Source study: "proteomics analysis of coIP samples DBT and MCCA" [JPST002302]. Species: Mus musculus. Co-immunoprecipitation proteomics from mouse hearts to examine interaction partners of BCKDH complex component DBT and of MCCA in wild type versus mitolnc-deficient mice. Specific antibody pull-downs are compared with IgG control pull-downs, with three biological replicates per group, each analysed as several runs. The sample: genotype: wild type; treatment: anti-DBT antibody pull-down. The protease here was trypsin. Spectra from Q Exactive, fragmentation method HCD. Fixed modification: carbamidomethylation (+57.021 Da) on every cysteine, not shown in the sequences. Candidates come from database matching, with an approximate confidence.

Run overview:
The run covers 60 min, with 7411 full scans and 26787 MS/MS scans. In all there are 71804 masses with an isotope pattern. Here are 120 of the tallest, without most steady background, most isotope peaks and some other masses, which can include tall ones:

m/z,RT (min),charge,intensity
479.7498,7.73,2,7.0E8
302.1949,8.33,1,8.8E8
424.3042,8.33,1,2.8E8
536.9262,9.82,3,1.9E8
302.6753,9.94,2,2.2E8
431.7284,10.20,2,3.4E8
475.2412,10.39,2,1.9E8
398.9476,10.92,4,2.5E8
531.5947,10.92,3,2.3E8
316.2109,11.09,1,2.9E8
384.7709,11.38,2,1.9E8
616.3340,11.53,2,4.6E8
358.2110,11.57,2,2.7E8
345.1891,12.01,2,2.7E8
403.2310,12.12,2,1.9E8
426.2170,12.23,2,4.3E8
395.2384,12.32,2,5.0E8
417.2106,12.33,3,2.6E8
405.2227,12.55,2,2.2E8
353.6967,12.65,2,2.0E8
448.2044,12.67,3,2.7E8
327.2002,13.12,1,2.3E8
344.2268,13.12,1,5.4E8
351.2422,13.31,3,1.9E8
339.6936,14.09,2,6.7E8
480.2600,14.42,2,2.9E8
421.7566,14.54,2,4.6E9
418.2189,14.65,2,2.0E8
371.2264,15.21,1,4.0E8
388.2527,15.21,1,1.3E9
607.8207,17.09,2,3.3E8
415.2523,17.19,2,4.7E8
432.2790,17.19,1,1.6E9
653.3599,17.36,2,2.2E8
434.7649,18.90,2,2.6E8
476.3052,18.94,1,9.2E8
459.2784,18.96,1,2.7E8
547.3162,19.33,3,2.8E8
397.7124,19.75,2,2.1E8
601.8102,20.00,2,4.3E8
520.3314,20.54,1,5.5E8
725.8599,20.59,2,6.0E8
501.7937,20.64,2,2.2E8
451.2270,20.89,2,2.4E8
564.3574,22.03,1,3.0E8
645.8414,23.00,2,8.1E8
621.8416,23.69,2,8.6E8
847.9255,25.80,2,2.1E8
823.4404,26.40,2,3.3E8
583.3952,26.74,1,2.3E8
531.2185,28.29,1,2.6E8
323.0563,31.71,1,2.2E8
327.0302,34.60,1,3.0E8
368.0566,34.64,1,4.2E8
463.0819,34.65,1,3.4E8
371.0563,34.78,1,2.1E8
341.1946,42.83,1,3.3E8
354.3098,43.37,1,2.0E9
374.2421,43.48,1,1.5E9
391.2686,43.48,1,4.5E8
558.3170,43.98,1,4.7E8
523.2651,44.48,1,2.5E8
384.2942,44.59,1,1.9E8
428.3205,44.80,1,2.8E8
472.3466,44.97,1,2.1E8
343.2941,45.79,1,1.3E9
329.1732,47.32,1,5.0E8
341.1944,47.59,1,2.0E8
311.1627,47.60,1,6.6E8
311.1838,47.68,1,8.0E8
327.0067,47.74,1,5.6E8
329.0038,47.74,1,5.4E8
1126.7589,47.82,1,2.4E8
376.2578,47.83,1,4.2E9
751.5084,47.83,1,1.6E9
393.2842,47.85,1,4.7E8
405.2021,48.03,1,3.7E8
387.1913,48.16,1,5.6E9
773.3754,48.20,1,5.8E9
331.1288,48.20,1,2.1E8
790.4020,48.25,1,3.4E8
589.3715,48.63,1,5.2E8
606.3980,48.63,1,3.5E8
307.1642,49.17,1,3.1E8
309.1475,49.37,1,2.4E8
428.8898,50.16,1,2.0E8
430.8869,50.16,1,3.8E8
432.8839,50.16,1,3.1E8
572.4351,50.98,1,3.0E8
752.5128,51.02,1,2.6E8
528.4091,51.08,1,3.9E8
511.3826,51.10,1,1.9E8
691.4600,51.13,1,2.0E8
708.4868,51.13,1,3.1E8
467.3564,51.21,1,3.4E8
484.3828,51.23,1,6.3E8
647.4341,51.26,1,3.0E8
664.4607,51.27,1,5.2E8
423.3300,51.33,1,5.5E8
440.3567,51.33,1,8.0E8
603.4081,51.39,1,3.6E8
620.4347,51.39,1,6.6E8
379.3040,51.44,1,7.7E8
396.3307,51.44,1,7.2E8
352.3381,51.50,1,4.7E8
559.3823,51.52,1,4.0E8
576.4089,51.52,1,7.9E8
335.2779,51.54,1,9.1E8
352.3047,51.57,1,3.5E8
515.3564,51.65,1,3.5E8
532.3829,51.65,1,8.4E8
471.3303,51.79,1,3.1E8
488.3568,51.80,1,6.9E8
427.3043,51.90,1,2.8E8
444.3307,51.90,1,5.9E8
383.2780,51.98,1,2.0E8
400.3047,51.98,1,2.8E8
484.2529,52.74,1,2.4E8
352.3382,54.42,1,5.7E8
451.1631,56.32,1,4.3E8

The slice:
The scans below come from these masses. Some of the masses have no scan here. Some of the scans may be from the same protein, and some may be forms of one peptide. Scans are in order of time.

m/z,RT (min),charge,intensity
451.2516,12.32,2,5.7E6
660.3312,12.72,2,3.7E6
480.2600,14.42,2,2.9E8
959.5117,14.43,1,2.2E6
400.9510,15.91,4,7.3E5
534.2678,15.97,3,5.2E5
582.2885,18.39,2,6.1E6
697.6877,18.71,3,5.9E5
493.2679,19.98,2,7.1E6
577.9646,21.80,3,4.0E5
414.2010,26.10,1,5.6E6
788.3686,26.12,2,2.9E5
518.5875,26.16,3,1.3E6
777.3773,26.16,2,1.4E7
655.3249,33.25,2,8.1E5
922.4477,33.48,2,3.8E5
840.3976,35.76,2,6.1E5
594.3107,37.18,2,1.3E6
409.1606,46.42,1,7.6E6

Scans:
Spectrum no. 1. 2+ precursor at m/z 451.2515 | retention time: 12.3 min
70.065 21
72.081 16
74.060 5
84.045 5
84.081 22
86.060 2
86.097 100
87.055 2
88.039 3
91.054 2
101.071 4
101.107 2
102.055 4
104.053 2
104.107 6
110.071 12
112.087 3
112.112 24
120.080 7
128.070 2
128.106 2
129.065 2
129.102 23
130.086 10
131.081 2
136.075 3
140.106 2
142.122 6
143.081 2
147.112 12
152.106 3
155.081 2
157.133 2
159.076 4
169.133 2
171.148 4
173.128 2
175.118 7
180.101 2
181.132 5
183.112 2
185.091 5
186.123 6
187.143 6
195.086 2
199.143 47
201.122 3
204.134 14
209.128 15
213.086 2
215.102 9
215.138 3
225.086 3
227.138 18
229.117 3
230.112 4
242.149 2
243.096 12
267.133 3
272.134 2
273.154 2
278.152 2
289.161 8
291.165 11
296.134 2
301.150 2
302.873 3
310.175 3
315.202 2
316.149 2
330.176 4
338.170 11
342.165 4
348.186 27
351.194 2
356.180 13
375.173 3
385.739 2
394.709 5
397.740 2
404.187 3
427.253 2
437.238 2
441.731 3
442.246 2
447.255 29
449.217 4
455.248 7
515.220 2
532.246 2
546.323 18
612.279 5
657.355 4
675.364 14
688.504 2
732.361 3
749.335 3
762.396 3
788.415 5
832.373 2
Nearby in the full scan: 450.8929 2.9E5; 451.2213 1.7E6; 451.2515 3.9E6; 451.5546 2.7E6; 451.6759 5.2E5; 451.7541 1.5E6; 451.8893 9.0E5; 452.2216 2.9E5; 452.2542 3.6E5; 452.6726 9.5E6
Ion assignments: 147.11 [y1], 204.13 [y2], 291.17 [y3], 348.19 [y4], 447.26 [y5], 546.32 [y6], 675.36 [y7], 762.40 [y8], 140.11 [b1], 227.14 [b2], 356.18 [b3], 455.25 [b4], 129.10 [y1-H2O], 130.09 [y1-NH3], 186.12 [y2-H2O], 273.15 [y3-H2O], 330.18 [y4-H2O], 657.36 [y7-H2O], 209.13 [b2-H2O], 338.17 [b3-H2O], 437.24 [b4-H2O], 112.11 [a1], 199.14 [a2], 427.25 [a4], 442.25 [prec-H2O^2+], 201.12 [EV-CO internal], 229.12 [EV internal], 301.15 [VGSG internal], 316.15 [SEV internal], 72.08 [imm V], 84.05 [imm E-H2O], 84.08 [imm K-NH3], 86.10 [imm L/I], 101.11 [imm K], 102.06 [imm E]
First choice: [Delta:H(2)C(2)]-LSEVVGSGK, 80%; else none of these, 20%
Source protein: Lipoamide acyltransferase component of branched-chain alpha-keto acid dehydrogenase complex, mitochondrial (Dbt, P53395), if the peptide is right

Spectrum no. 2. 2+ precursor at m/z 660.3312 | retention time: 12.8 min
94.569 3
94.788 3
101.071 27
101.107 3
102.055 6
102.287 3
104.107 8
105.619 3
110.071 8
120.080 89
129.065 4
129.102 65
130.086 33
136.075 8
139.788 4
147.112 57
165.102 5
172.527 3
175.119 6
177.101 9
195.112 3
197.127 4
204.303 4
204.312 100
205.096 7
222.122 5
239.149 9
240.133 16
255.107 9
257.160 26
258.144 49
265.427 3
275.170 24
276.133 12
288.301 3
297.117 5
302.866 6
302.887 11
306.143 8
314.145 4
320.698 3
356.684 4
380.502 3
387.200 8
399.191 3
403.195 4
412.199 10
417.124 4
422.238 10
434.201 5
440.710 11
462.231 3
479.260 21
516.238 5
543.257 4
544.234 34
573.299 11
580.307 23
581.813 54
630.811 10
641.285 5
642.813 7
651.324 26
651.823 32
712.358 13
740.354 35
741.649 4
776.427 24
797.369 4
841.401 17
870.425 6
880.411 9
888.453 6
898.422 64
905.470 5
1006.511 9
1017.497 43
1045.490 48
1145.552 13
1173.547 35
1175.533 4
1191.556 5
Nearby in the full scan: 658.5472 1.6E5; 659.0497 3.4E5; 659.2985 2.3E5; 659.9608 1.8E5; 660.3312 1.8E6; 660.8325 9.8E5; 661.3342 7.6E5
Ion assignments: 147.11 [y1], 275.17 [y2], 422.24 [y3], 479.26 [y4], 580.31 [y5], 776.43 [y7], 905.47 [y8], 1006.51 [y9], 581.81 [y10^2+], 314.15 [b2], 544.23 [b4], 641.29 [b5], 740.35 [b6], 841.40 [b7], 898.42 [b8], 1045.49 [b9], 1173.55 [b10], 129.10 [y1-H2O], 130.09 [y1-NH3], 257.16 [y2-H2O], 258.14 [y2-NH3], 462.23 [y4-NH3], 573.30 [y10-NH3^2+], 297.12 [b2-NH3], 412.20 [b7-H2O^2+], 880.41 [b8-H2O], 440.71 [b8-H2O^2+], 387.20 [a3], 516.24 [a4], 712.36 [a6], 870.43 [a8], 1017.50 [a9], 1145.55 [a10], 651.32 [prec-H2O^2+], 651.82 [prec-NH3^2+], 177.10 [GF-CO internal], 197.13 [PV internal], 205.10 [GF internal], 276.13 [FQ internal], 306.14 [TGF internal], 434.20 [TGFQ internal], 101.07 [imm Q], 101.11 [imm K], 102.06 [imm E], 120.08 [imm F]
First choice: [Acetyl]-DRTEPVTGFQK, 60%; else none of these, 40%
Source protein: Lipoamide acyltransferase component of branched-chain alpha-keto acid dehydrogenase complex, mitochondrial (Dbt, P53395), if the peptide is right

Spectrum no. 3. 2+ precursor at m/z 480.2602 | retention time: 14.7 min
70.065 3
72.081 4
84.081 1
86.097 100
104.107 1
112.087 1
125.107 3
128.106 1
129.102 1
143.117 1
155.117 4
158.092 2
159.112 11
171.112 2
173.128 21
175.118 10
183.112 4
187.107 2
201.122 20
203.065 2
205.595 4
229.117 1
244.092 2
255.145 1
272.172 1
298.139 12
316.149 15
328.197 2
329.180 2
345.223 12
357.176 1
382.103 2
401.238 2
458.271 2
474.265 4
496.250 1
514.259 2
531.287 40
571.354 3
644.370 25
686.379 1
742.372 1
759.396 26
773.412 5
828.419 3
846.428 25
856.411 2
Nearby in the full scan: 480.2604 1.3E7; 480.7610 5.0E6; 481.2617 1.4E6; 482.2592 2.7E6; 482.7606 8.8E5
Ion assignments: 175.12 [y1], 345.22 [y3], 474.27 [y4], 531.29 [y5], 644.37 [y6], 759.40 [y7], 846.43 [y8], 201.12 [b2], 316.15 [b3], 158.09 [y1-NH3], 328.20 [y3-NH3], 514.26 [y5-NH3], 742.37 [y7-NH3], 828.42 [y8-H2O], 183.11 [b2-H2O], 298.14 [b3-H2O], 173.13 [a2], 143.12 [IG-CO internal], 171.11 [IG internal], 203.07 [SD internal], 229.12 [DI internal], 244.09 [GEG internal], 357.18 [IGEG internal], 86.10 [imm L/I], 112.09 [imm R-NH3]
First choice: LSDIGEGIR, 99%
Source protein: Lipoamide acyltransferase component of branched-chain alpha-keto acid dehydrogenase complex, mitochondrial (Dbt, P53395)

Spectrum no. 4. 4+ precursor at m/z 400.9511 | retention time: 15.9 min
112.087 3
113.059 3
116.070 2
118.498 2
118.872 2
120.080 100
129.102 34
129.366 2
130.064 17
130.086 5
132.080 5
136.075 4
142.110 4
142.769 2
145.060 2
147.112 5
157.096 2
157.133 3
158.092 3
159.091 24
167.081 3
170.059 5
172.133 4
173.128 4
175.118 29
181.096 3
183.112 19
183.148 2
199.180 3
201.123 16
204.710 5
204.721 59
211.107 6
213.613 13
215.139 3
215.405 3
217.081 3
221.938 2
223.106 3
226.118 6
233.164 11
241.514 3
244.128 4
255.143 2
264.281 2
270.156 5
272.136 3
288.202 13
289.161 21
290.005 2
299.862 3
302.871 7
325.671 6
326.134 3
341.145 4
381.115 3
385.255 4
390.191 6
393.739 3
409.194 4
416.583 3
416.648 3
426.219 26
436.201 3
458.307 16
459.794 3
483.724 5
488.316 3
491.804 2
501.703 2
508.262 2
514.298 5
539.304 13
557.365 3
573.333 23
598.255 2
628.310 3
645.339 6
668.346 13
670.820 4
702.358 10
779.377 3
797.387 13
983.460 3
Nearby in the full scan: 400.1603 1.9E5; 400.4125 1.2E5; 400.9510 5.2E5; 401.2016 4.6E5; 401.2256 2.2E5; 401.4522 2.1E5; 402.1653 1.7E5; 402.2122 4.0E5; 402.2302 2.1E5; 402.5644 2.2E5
Ion assignments: 175.12 [y1], 289.16 [y2], 426.22 [y3], 213.61 [y3^2+], 539.30 [y4], 270.16 [y4^2+], 668.35 [y5], 797.39 [y6], 983.46 [y7], 670.82 [y10^2+], 158.09 [y1-NH3], 272.14 [y2-NH3], 409.19 [y3-NH3], 325.67 [y5-H2O^2+], 779.38 [y6-H2O], 390.19 [y6-H2O^2+], 483.72 [y7-NH3^2+], 598.26 [y9-NH3^2+], 244.13 [b4-NH3^2+], 233.16 [a2], 112.09 [imm R-NH3], 120.08 [imm F], 159.09 [imm W]
First choice: FIKDNWEELHNR, 99%
Source protein: Puromycin-sensitive aminopeptidase (Npepps, Q11011)

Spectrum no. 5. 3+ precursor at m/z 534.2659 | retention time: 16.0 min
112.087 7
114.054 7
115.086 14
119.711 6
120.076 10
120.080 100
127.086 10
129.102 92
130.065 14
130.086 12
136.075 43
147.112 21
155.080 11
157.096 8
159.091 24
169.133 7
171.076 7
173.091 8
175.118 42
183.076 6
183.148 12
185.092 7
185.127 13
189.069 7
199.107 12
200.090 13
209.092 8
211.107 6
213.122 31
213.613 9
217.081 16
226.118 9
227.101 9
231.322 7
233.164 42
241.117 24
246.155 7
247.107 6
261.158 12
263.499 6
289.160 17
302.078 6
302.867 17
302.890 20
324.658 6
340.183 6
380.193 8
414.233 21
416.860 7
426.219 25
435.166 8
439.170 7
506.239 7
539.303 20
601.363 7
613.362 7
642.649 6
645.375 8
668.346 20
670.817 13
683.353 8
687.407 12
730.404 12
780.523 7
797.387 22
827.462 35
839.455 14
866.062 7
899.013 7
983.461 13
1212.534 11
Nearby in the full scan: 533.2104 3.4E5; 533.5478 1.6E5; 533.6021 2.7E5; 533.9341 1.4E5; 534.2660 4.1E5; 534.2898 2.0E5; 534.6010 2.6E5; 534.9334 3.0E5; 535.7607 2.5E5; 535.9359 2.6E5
The same neutral mass as scan 4, at another charge and at about the same time. Shared peaks include that scan's y2, y3, y3^2+, y4, y5, y6, y7 and y10^2+.
Ion assignments: 175.12 [y1], 289.16 [y2], 426.22 [y3], 213.61 [y3^2+], 539.30 [y4], 668.35 [y5], 797.39 [y6], 983.46 [y7], 1212.53 [y9], 670.82 [y10^2+], 261.16 [b2], 233.16 [a2], 380.19 [ELH internal], 112.09 [imm R-NH3], 120.08 [imm F], 159.09 [imm W]
First choice: FIKDNWEELHNR, 99%
Source protein: Puromycin-sensitive aminopeptidase (Npepps, Q11011)

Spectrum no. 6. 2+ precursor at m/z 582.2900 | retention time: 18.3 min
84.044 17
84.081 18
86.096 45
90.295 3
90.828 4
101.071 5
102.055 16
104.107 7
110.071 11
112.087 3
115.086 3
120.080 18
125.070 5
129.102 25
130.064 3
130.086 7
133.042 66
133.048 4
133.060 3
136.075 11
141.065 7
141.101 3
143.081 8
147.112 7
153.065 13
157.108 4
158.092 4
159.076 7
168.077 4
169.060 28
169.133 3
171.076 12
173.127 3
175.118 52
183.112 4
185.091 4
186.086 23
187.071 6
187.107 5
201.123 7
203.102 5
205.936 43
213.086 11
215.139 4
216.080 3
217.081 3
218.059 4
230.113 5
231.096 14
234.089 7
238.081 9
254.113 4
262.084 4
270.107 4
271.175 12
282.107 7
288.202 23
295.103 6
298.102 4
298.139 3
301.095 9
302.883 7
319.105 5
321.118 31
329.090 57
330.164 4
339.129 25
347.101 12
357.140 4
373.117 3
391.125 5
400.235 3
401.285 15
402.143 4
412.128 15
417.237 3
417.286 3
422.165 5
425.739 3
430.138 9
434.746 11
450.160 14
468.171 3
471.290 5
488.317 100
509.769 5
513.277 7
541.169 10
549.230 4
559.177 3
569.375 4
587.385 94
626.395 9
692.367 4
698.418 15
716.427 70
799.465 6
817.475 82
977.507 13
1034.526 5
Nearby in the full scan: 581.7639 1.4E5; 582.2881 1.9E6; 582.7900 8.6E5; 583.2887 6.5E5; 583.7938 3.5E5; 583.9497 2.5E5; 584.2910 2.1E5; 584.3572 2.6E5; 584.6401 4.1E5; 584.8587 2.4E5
Ion assignments: 175.12 [y1], 288.20 [y2], 401.29 [y3], 488.32 [y4], 587.39 [y5], 716.43 [y6], 817.48 [y7], 977.51 [y8], 1034.53 [y9], 187.07 [b2], 347.10 [b3], 157.11 [y1-H2O], 158.09 [y1-NH3], 271.18 [y2-NH3], 471.29 [y4-NH3], 569.38 [y5-H2O], 698.42 [y6-H2O], 799.47 [y7-H2O], 400.24 [y7-H2O^2+], 169.06 [b2-H2O], 329.09 [b3-H2O], 430.14 [b4-H2O], 559.18 [b5-H2O], 102.06 [a1], 159.08 [a2], 319.11 [a3], 173.13 [SL-CO internal], 183.11 [SL-H2O internal], 187.11 [VS internal], 201.12 [SL internal], 203.10 [TE-CO internal], 213.09 [TE-H2O internal], 218.06 [GC internal], 231.10 [TE internal], 234.09 [CT-CO internal], 262.08 [CT internal], 330.16 [TEV internal], 373.12 [CTE-H2O internal], 391.13 [CTE internal], 84.04 [imm E-H2O], 86.10 [imm L/I], 112.09 [imm R-NH3], 133.04 [imm C(cam)]
First choice: EGCTEVSLLR, 99%
Source protein: Heterogeneous nuclear ribonucleoprotein U-like protein 2 (Hnrnpul2, Q00PI9)

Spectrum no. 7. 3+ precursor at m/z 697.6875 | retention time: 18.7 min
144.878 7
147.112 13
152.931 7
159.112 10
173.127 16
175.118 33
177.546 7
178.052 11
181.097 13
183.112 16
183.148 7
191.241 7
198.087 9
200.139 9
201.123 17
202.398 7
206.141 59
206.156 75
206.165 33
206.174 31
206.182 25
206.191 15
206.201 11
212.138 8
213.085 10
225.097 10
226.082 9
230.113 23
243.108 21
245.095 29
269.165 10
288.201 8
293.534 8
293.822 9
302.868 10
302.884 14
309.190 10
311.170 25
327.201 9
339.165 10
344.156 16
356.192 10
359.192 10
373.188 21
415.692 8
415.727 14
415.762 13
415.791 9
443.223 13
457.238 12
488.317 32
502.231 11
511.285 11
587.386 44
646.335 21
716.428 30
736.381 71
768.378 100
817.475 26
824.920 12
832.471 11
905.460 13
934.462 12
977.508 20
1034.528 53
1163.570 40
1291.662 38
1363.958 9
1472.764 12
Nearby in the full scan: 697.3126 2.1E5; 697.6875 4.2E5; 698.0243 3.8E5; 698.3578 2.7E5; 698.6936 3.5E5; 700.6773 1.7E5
Relative to scan 6, the neutral mass is about 927.48 Da heavier. Recurring here: that scan's y1, y2, y4, y5, y6, y7, y8 and y9.
Ion assignments: 175.12 [y1], 288.20 [y2], 488.32 [y4], 587.39 [y5], 716.43 [y6], 817.48 [y7], 977.51 [y8], 1034.53 [y9], 1163.57 [y10], 1291.66 [y11], 646.34 [y11^2+], 768.38 [y13^2+], 824.92 [y14^2+], 201.12 [b2], 443.22 [b4], 736.38 [y13-CH4SO^2+], 183.11 [b2-H2O], 311.17 [b3-H2O], 173.13 [a2], 230.11 [TQ internal], 243.11 [QN internal], 245.10 [PM[Oxidation] internal], 344.16 [TQN internal], 356.19 [QNL internal], 373.19 [PM[Oxidation]K internal], 457.24 [TQNL internal], 502.23 [PM[Oxidation]KE internal]
First choice: VTQNLPM[Oxidation]KEGCTEVSLLR, 99%
Source protein: Heterogeneous nuclear ribonucleoprotein U-like protein 2 (Hnrnpul2, Q00PI9)

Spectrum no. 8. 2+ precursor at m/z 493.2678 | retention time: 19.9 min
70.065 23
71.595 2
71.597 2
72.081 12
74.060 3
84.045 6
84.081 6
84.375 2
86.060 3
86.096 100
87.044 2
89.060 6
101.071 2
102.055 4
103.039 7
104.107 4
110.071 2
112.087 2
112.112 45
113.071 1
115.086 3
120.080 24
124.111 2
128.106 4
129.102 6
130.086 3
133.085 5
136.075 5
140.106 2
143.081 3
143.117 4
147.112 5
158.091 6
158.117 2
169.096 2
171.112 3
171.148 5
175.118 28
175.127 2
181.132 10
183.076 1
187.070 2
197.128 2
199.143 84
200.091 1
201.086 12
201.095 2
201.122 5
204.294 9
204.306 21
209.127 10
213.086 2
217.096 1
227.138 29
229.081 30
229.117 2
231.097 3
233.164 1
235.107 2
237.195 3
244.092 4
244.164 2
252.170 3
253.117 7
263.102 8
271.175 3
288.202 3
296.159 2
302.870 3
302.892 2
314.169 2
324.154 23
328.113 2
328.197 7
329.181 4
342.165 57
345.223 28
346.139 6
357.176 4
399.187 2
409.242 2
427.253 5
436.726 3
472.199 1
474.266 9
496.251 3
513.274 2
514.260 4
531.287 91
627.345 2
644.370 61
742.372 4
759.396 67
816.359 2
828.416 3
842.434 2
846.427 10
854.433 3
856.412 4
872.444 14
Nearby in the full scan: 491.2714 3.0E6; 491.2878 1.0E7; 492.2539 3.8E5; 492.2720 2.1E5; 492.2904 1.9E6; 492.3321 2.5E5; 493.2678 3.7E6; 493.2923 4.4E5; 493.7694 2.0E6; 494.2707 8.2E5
Against scan 3, this peptide measures about 26.02 Da heavier. Recurring here: that scan's y1, y3, y4, y5, y6, y7 and y8. Shifted by that mass: scan 3's b2 to 227.14, b3 to 342.17.
Ion assignments: 175.12 [y1], 288.20 [y2], 345.22 [y3], 474.27 [y4], 531.29 [y5], 644.37 [y6], 759.40 [y7], 846.43 [y8], 140.11 [b1], 227.14 [b2], 342.17 [b3], 158.09 [y1-NH3], 271.18 [y2-NH3], 328.20 [y3-NH3], 513.27 [y5-H2O], 514.26 [y5-NH3], 627.35 [y6-NH3], 742.37 [y7-NH3], 828.42 [y8-H2O], 209.13 [b2-H2O], 324.15 [b3-H2O], 112.11 [a1], 199.14 [a2], 314.17 [a3], 143.12 [IG-CO internal], 171.11 [IG internal], 187.07 [GE internal], 201.12 [DI-CO internal], 229.12 [DI internal], 244.09 [GEG internal], 357.18 [IGEG internal], 84.05 [imm E-H2O], 86.10 [imm L/I], 102.06 [imm E], 112.09 [imm R-NH3]
First choice: [Delta:H(2)C(2)]-LSDIGEGIR, 80%; else none of these, 20%
Source protein: Lipoamide acyltransferase component of branched-chain alpha-keto acid dehydrogenase complex, mitochondrial (Dbt, P53395), if the peptide is right

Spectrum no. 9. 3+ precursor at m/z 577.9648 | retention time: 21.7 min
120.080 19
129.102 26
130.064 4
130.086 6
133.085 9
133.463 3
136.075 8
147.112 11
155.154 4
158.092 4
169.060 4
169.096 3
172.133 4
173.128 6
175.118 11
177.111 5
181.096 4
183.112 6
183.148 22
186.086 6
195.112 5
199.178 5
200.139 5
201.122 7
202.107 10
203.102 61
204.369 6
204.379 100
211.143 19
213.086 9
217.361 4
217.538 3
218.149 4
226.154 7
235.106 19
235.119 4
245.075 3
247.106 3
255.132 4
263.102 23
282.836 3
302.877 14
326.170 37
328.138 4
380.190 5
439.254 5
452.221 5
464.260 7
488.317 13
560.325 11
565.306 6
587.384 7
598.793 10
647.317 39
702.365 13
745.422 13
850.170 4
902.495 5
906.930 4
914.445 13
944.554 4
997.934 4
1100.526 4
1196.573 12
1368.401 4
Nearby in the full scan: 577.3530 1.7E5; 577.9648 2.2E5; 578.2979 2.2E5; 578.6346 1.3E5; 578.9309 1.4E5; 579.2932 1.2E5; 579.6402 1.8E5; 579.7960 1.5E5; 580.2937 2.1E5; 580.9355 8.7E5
Ion assignments: 175.12 [y1], 452.22 [y4], 565.31 [y5], 702.37 [y6], 914.45 [y8], 1196.57 [y11], 598.79 [y11^2+], 647.32 [y12^2+], 211.14 [b2], 326.17 [b3], 439.25 [b4], 158.09 [y1-NH3], 183.15 [a2], 380.19 [PPAN internal], 136.08 [imm Y]
First choice: [Delta:H(2)C(2)]-IADLPPANPDHIGGYR, 85%; else none of these, 15%
Source protein: Electrogenic aspartate/glutamate antiporter SLC25A12, mitochondrial (Slc25a12, Q8BH59)

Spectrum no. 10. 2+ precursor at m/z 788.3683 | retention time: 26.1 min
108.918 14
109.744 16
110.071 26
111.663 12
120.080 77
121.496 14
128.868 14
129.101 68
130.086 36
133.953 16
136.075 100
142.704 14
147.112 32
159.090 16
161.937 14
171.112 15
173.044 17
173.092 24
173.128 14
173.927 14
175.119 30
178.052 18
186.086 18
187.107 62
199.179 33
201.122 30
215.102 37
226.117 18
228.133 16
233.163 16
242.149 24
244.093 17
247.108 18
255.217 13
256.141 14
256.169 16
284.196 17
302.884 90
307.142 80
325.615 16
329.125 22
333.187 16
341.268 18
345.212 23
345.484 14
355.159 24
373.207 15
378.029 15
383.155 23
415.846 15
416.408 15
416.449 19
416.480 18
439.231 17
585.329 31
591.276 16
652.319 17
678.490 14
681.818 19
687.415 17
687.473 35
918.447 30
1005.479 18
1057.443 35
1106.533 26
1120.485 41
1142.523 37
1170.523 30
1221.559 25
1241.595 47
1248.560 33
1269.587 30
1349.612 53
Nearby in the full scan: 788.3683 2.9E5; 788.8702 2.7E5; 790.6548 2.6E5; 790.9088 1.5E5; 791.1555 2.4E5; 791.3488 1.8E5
Ion assignments: 147.11 [y1], 307.14 [y2], 1120.49 [y9], 1248.56 [y10], 215.10 [b2], 1057.44 [b9], 1170.52 [b10], 1269.59 [b11], 129.10 [y1-H2O], 130.09 [y1-NH3], 187.11 [a2], 1142.52 [a10], 1241.60 [a11], 136.08 [imm Y]
First choice: DVLQGTEEYLVCK with a sodium ion in place of a proton (+21.982 Da); the site is not settled, 90%

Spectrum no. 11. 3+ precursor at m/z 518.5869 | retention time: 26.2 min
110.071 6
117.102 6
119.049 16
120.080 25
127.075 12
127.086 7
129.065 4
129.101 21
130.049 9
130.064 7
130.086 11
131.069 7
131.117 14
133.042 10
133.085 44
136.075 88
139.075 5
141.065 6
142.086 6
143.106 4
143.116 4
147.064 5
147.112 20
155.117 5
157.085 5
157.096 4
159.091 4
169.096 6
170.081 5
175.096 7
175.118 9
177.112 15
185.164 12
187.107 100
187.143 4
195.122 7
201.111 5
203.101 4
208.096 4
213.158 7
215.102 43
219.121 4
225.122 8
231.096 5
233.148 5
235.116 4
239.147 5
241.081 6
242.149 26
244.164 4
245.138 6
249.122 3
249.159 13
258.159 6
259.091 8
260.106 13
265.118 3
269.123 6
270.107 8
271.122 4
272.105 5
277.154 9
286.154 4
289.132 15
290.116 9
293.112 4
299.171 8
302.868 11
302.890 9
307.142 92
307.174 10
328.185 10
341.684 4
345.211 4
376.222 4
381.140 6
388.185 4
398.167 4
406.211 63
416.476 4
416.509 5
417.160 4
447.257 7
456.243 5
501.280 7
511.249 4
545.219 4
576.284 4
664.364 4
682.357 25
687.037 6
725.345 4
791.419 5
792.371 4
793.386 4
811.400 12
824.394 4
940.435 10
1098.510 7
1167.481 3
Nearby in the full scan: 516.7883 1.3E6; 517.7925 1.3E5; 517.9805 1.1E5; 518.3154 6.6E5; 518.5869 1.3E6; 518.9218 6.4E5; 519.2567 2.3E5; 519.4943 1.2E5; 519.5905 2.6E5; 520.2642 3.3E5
Relative to scan 10, this peptide measures about 21.98 Da lighter. The peaks in common include that scan's b2, y1 and y2. Moved by the same mass: that scan's y9 to 1098.51.
Ion assignments: 147.11 [y1], 307.14 [y2], 406.21 [y3], 682.36 [y5], 341.68 [y5^2+], 811.40 [y6], 940.44 [y7], 1098.51 [y9], 215.10 [b2], 328.19 [b3], 456.24 [b4], 129.10 [y1-H2O], 130.09 [y1-NH3], 289.13 [y2-H2O], 290.12 [y2-NH3], 501.28 [y4-H2O], 793.39 [y6-H2O], 725.35 [b7-H2O], 187.11 [a2], 185.16 [VL-CO internal], 203.10 [TE-CO internal], 213.16 [VL internal], 231.10 [TE internal], 241.08 [EE-H2O internal], 242.15 [LQ internal], 249.16 [YL-CO internal], 259.09 [EE internal], 260.11 [VC internal], 265.12 [EY-CO internal], 277.15 [YL internal], 293.11 [EY internal], 299.17 [LQG internal], 376.22 [YLV internal], 417.16 [GTEE internal], 133.04 [imm C(cam)], 136.08 [imm Y]
First choice: DVLQGTEEYLVCK, 99%

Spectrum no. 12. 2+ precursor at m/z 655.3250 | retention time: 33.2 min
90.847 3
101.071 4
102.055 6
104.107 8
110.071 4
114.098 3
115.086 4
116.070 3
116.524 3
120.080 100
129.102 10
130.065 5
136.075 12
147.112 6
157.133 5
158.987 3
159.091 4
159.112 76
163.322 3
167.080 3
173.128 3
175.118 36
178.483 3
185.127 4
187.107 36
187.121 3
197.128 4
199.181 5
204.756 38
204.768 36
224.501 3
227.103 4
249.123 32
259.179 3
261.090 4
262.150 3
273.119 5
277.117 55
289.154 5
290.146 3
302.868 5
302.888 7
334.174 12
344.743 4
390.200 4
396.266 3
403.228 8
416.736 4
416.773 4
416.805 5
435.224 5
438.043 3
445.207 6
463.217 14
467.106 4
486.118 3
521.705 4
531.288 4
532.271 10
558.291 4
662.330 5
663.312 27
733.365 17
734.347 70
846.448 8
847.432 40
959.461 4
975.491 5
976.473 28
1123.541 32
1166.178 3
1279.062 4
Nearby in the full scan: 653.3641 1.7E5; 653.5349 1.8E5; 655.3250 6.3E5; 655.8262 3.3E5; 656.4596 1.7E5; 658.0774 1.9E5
Ion assignments: 175.12 [y1], 290.15 [y2], 403.23 [y3], 532.27 [y4], 663.31 [y5], 734.35 [y6], 847.43 [y7], 976.47 [y8], 1123.54 [y9], 187.11 [b2], 334.17 [b3], 463.22 [b4], 273.12 [y2-NH3], 445.21 [b4-H2O], 558.29 [b5-H2O], 159.11 [a2], 435.22 [a4], 157.13 [IA-CO internal], 185.13 [IA internal], 249.12 [FE-CO internal], 261.09 [ME internal], 277.12 [FE internal], 390.20 [FEI internal], 102.06 [imm E], 120.08 [imm F]
First choice: SVFEIAMELN[Deamidated]R, 99%
Source protein: Lipoamide acyltransferase component of branched-chain alpha-keto acid dehydrogenase complex, mitochondrial (Dbt, P53395)

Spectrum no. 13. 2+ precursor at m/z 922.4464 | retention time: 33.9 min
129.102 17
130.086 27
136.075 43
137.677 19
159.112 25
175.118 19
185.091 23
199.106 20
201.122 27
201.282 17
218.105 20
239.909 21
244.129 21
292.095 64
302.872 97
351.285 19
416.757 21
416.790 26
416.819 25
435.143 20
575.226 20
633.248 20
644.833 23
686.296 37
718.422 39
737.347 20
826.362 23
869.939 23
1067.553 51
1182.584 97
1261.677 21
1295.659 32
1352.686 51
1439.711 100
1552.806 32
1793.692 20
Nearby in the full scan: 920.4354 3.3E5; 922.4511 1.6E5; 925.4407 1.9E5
Ion assignments: 175.12 [y1], 718.42 [y6], 1067.55 [y9], 1182.58 [y10], 1295.66 [y11], 1352.69 [y12], 1439.71 [y13], 1552.81 [y14], 292.10 [b3], 201.12 [IS internal]
First choice: SGM[Oxidation]ISGLDFSDVMVTIR, 99%
Source protein: Electrogenic aspartate/glutamate antiporter SLC25A12, mitochondrial (Slc25a12, Q8BH59)

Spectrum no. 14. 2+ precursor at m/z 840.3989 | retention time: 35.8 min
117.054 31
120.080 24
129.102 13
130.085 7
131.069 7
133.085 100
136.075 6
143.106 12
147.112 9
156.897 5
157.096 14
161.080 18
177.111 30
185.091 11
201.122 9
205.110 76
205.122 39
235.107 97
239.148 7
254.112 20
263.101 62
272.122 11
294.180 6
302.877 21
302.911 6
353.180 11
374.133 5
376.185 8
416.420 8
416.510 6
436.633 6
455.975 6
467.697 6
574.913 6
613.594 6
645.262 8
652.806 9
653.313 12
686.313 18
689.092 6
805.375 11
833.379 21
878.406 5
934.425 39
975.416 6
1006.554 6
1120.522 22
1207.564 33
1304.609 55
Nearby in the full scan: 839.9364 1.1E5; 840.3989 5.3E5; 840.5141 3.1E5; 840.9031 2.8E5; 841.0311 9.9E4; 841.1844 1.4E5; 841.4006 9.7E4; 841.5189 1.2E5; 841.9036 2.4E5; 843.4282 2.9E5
Ion assignments: 147.11 [y1], 294.18 [y2], 686.31 [y5], 833.38 [y6], 934.43 [y7], 1120.52 [y9], 1207.56 [y10], 1304.61 [y11], 652.81 [y11^2+], 263.10 [b2], 376.19 [b3], 129.10 [y1-H2O], 130.09 [y1-NH3], 235.11 [a2], 157.10 [PS-CO internal], 185.09 [PS internal], 201.12 [VT internal], 254.11 [PSS-H2O internal], 272.12 [PSS internal], 120.08 [imm F], 653.31 [y11^2+ M+1]
First choice: DFLPSSVTFSW[Dioxidation]SFK, 85%; else none of these, 15%

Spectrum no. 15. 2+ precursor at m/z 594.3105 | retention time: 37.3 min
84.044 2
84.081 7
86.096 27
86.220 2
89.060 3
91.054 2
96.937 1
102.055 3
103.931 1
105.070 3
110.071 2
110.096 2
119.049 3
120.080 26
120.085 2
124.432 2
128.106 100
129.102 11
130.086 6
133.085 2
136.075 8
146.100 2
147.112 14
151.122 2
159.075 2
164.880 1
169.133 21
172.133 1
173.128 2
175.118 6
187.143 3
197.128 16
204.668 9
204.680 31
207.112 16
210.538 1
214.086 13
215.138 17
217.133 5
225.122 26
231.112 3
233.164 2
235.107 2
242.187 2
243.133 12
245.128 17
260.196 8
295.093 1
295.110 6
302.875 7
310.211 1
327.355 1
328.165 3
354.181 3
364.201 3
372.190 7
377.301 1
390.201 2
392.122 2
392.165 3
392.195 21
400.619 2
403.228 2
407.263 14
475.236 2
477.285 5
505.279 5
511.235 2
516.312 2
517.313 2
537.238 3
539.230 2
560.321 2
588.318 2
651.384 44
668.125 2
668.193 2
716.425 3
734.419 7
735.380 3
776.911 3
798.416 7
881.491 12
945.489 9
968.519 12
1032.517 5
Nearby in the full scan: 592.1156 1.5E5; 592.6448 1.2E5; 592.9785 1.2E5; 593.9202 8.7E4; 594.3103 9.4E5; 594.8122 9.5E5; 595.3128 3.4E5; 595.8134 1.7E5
Ion assignments: 147.11 [y1], 260.20 [y2], 407.26 [y3], 651.38 [y5], 798.42 [y6], 945.49 [y7], 1032.52 [y8], 243.13 [b2], 390.20 [b3], 537.24 [b4], 129.10 [y1-H2O], 130.09 [y1-NH3], 242.19 [y2-H2O], 734.42 [y6-CH4SO], 881.49 [y7-CH4SO], 968.52 [y8-CH4SO], 225.12 [b2-H2O], 372.19 [b3-H2O], 128.11 [a1], 215.14 [a2], 207.11 [SF-CO internal], 217.13 [PF-CO internal], 235.11 [SF internal], 245.13 [PF internal], 295.11 [FM[Oxidation] internal], 392.17 [FM[Oxidation]P internal], 392.20 [PFF internal], 505.28 [PFFL internal], 539.23 [FM[Oxidation]PF internal], 84.08 [imm K-NH3], 86.10 [imm L/I], 120.08 [imm F]
First choice: [Acetyl]-LSFM[Oxidation]PFFLK, 90%
Source protein: Lipoamide acyltransferase component of branched-chain alpha-keto acid dehydrogenase complex, mitochondrial (Dbt, P53395)

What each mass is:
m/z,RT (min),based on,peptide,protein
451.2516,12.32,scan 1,[Delta:H(2)C(2)]-LSEVVGSGK (uncertain),"Dbt, if the peptide is right"
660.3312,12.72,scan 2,[Acetyl]-DRTEPVTGFQK (uncertain),"Dbt, if the peptide is right"
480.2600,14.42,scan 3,LSDIGEGIR,Dbt
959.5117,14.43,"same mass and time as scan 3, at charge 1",LSDIGEGIR,Dbt
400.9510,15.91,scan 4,FIKDNWEELHNR,Npepps
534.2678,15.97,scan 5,FIKDNWEELHNR,Npepps
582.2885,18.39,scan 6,EGCTEVSLLR,Hnrnpul2
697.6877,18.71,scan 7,VTQNLPM[Oxidation]KEGCTEVSLLR,Hnrnpul2
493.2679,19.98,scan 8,[Delta:H(2)C(2)]-LSDIGEGIR (uncertain),"Dbt, if the peptide is right"
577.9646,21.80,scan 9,[Delta:H(2)C(2)]-IADLPPANPDHIGGYR,Slc25a12
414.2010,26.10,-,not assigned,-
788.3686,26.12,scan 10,"DVLQGTEEYLVCK plus a sodium ion in place of a proton (+21.982 Da), site not determined",-
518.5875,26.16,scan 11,DVLQGTEEYLVCK,-
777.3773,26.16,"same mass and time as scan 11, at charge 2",DVLQGTEEYLVCK,-
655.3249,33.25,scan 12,SVFEIAMELN[Deamidated]R,Dbt
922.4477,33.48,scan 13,SGM[Oxidation]ISGLDFSDVMVTIR,Slc25a12
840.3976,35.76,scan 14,DFLPSSVTFSW[Dioxidation]SFK,-
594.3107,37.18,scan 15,[Acetyl]-LSFM[Oxidation]PFFLK,Dbt
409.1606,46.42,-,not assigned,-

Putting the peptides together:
- Scans 3, 12 and 15: 3 peptides of Lipoamide acyltransferase component of branched-chain alpha-keto acid dehydrogenase complex, mitochondrial (Dbt, P53395). These scans cover residues 69-77, 305-313 and 366-376 of its 482 residues. Scans 1, 2 and 8 may belong here too.
- Scans 6 and 7: 2 peptides of Heterogeneous nuclear ribonucleoprotein U-like protein 2 (Hnrnpul2, Q00PI9). These scans cover residues 296-313 of its 745 residues.
- Scans 9 and 13: 2 peptides of Electrogenic aspartate/glutamate antiporter SLC25A12, mitochondrial (Slc25a12, Q8BH59). These scans cover residues 174-190 and 625-640 of its 677 residues.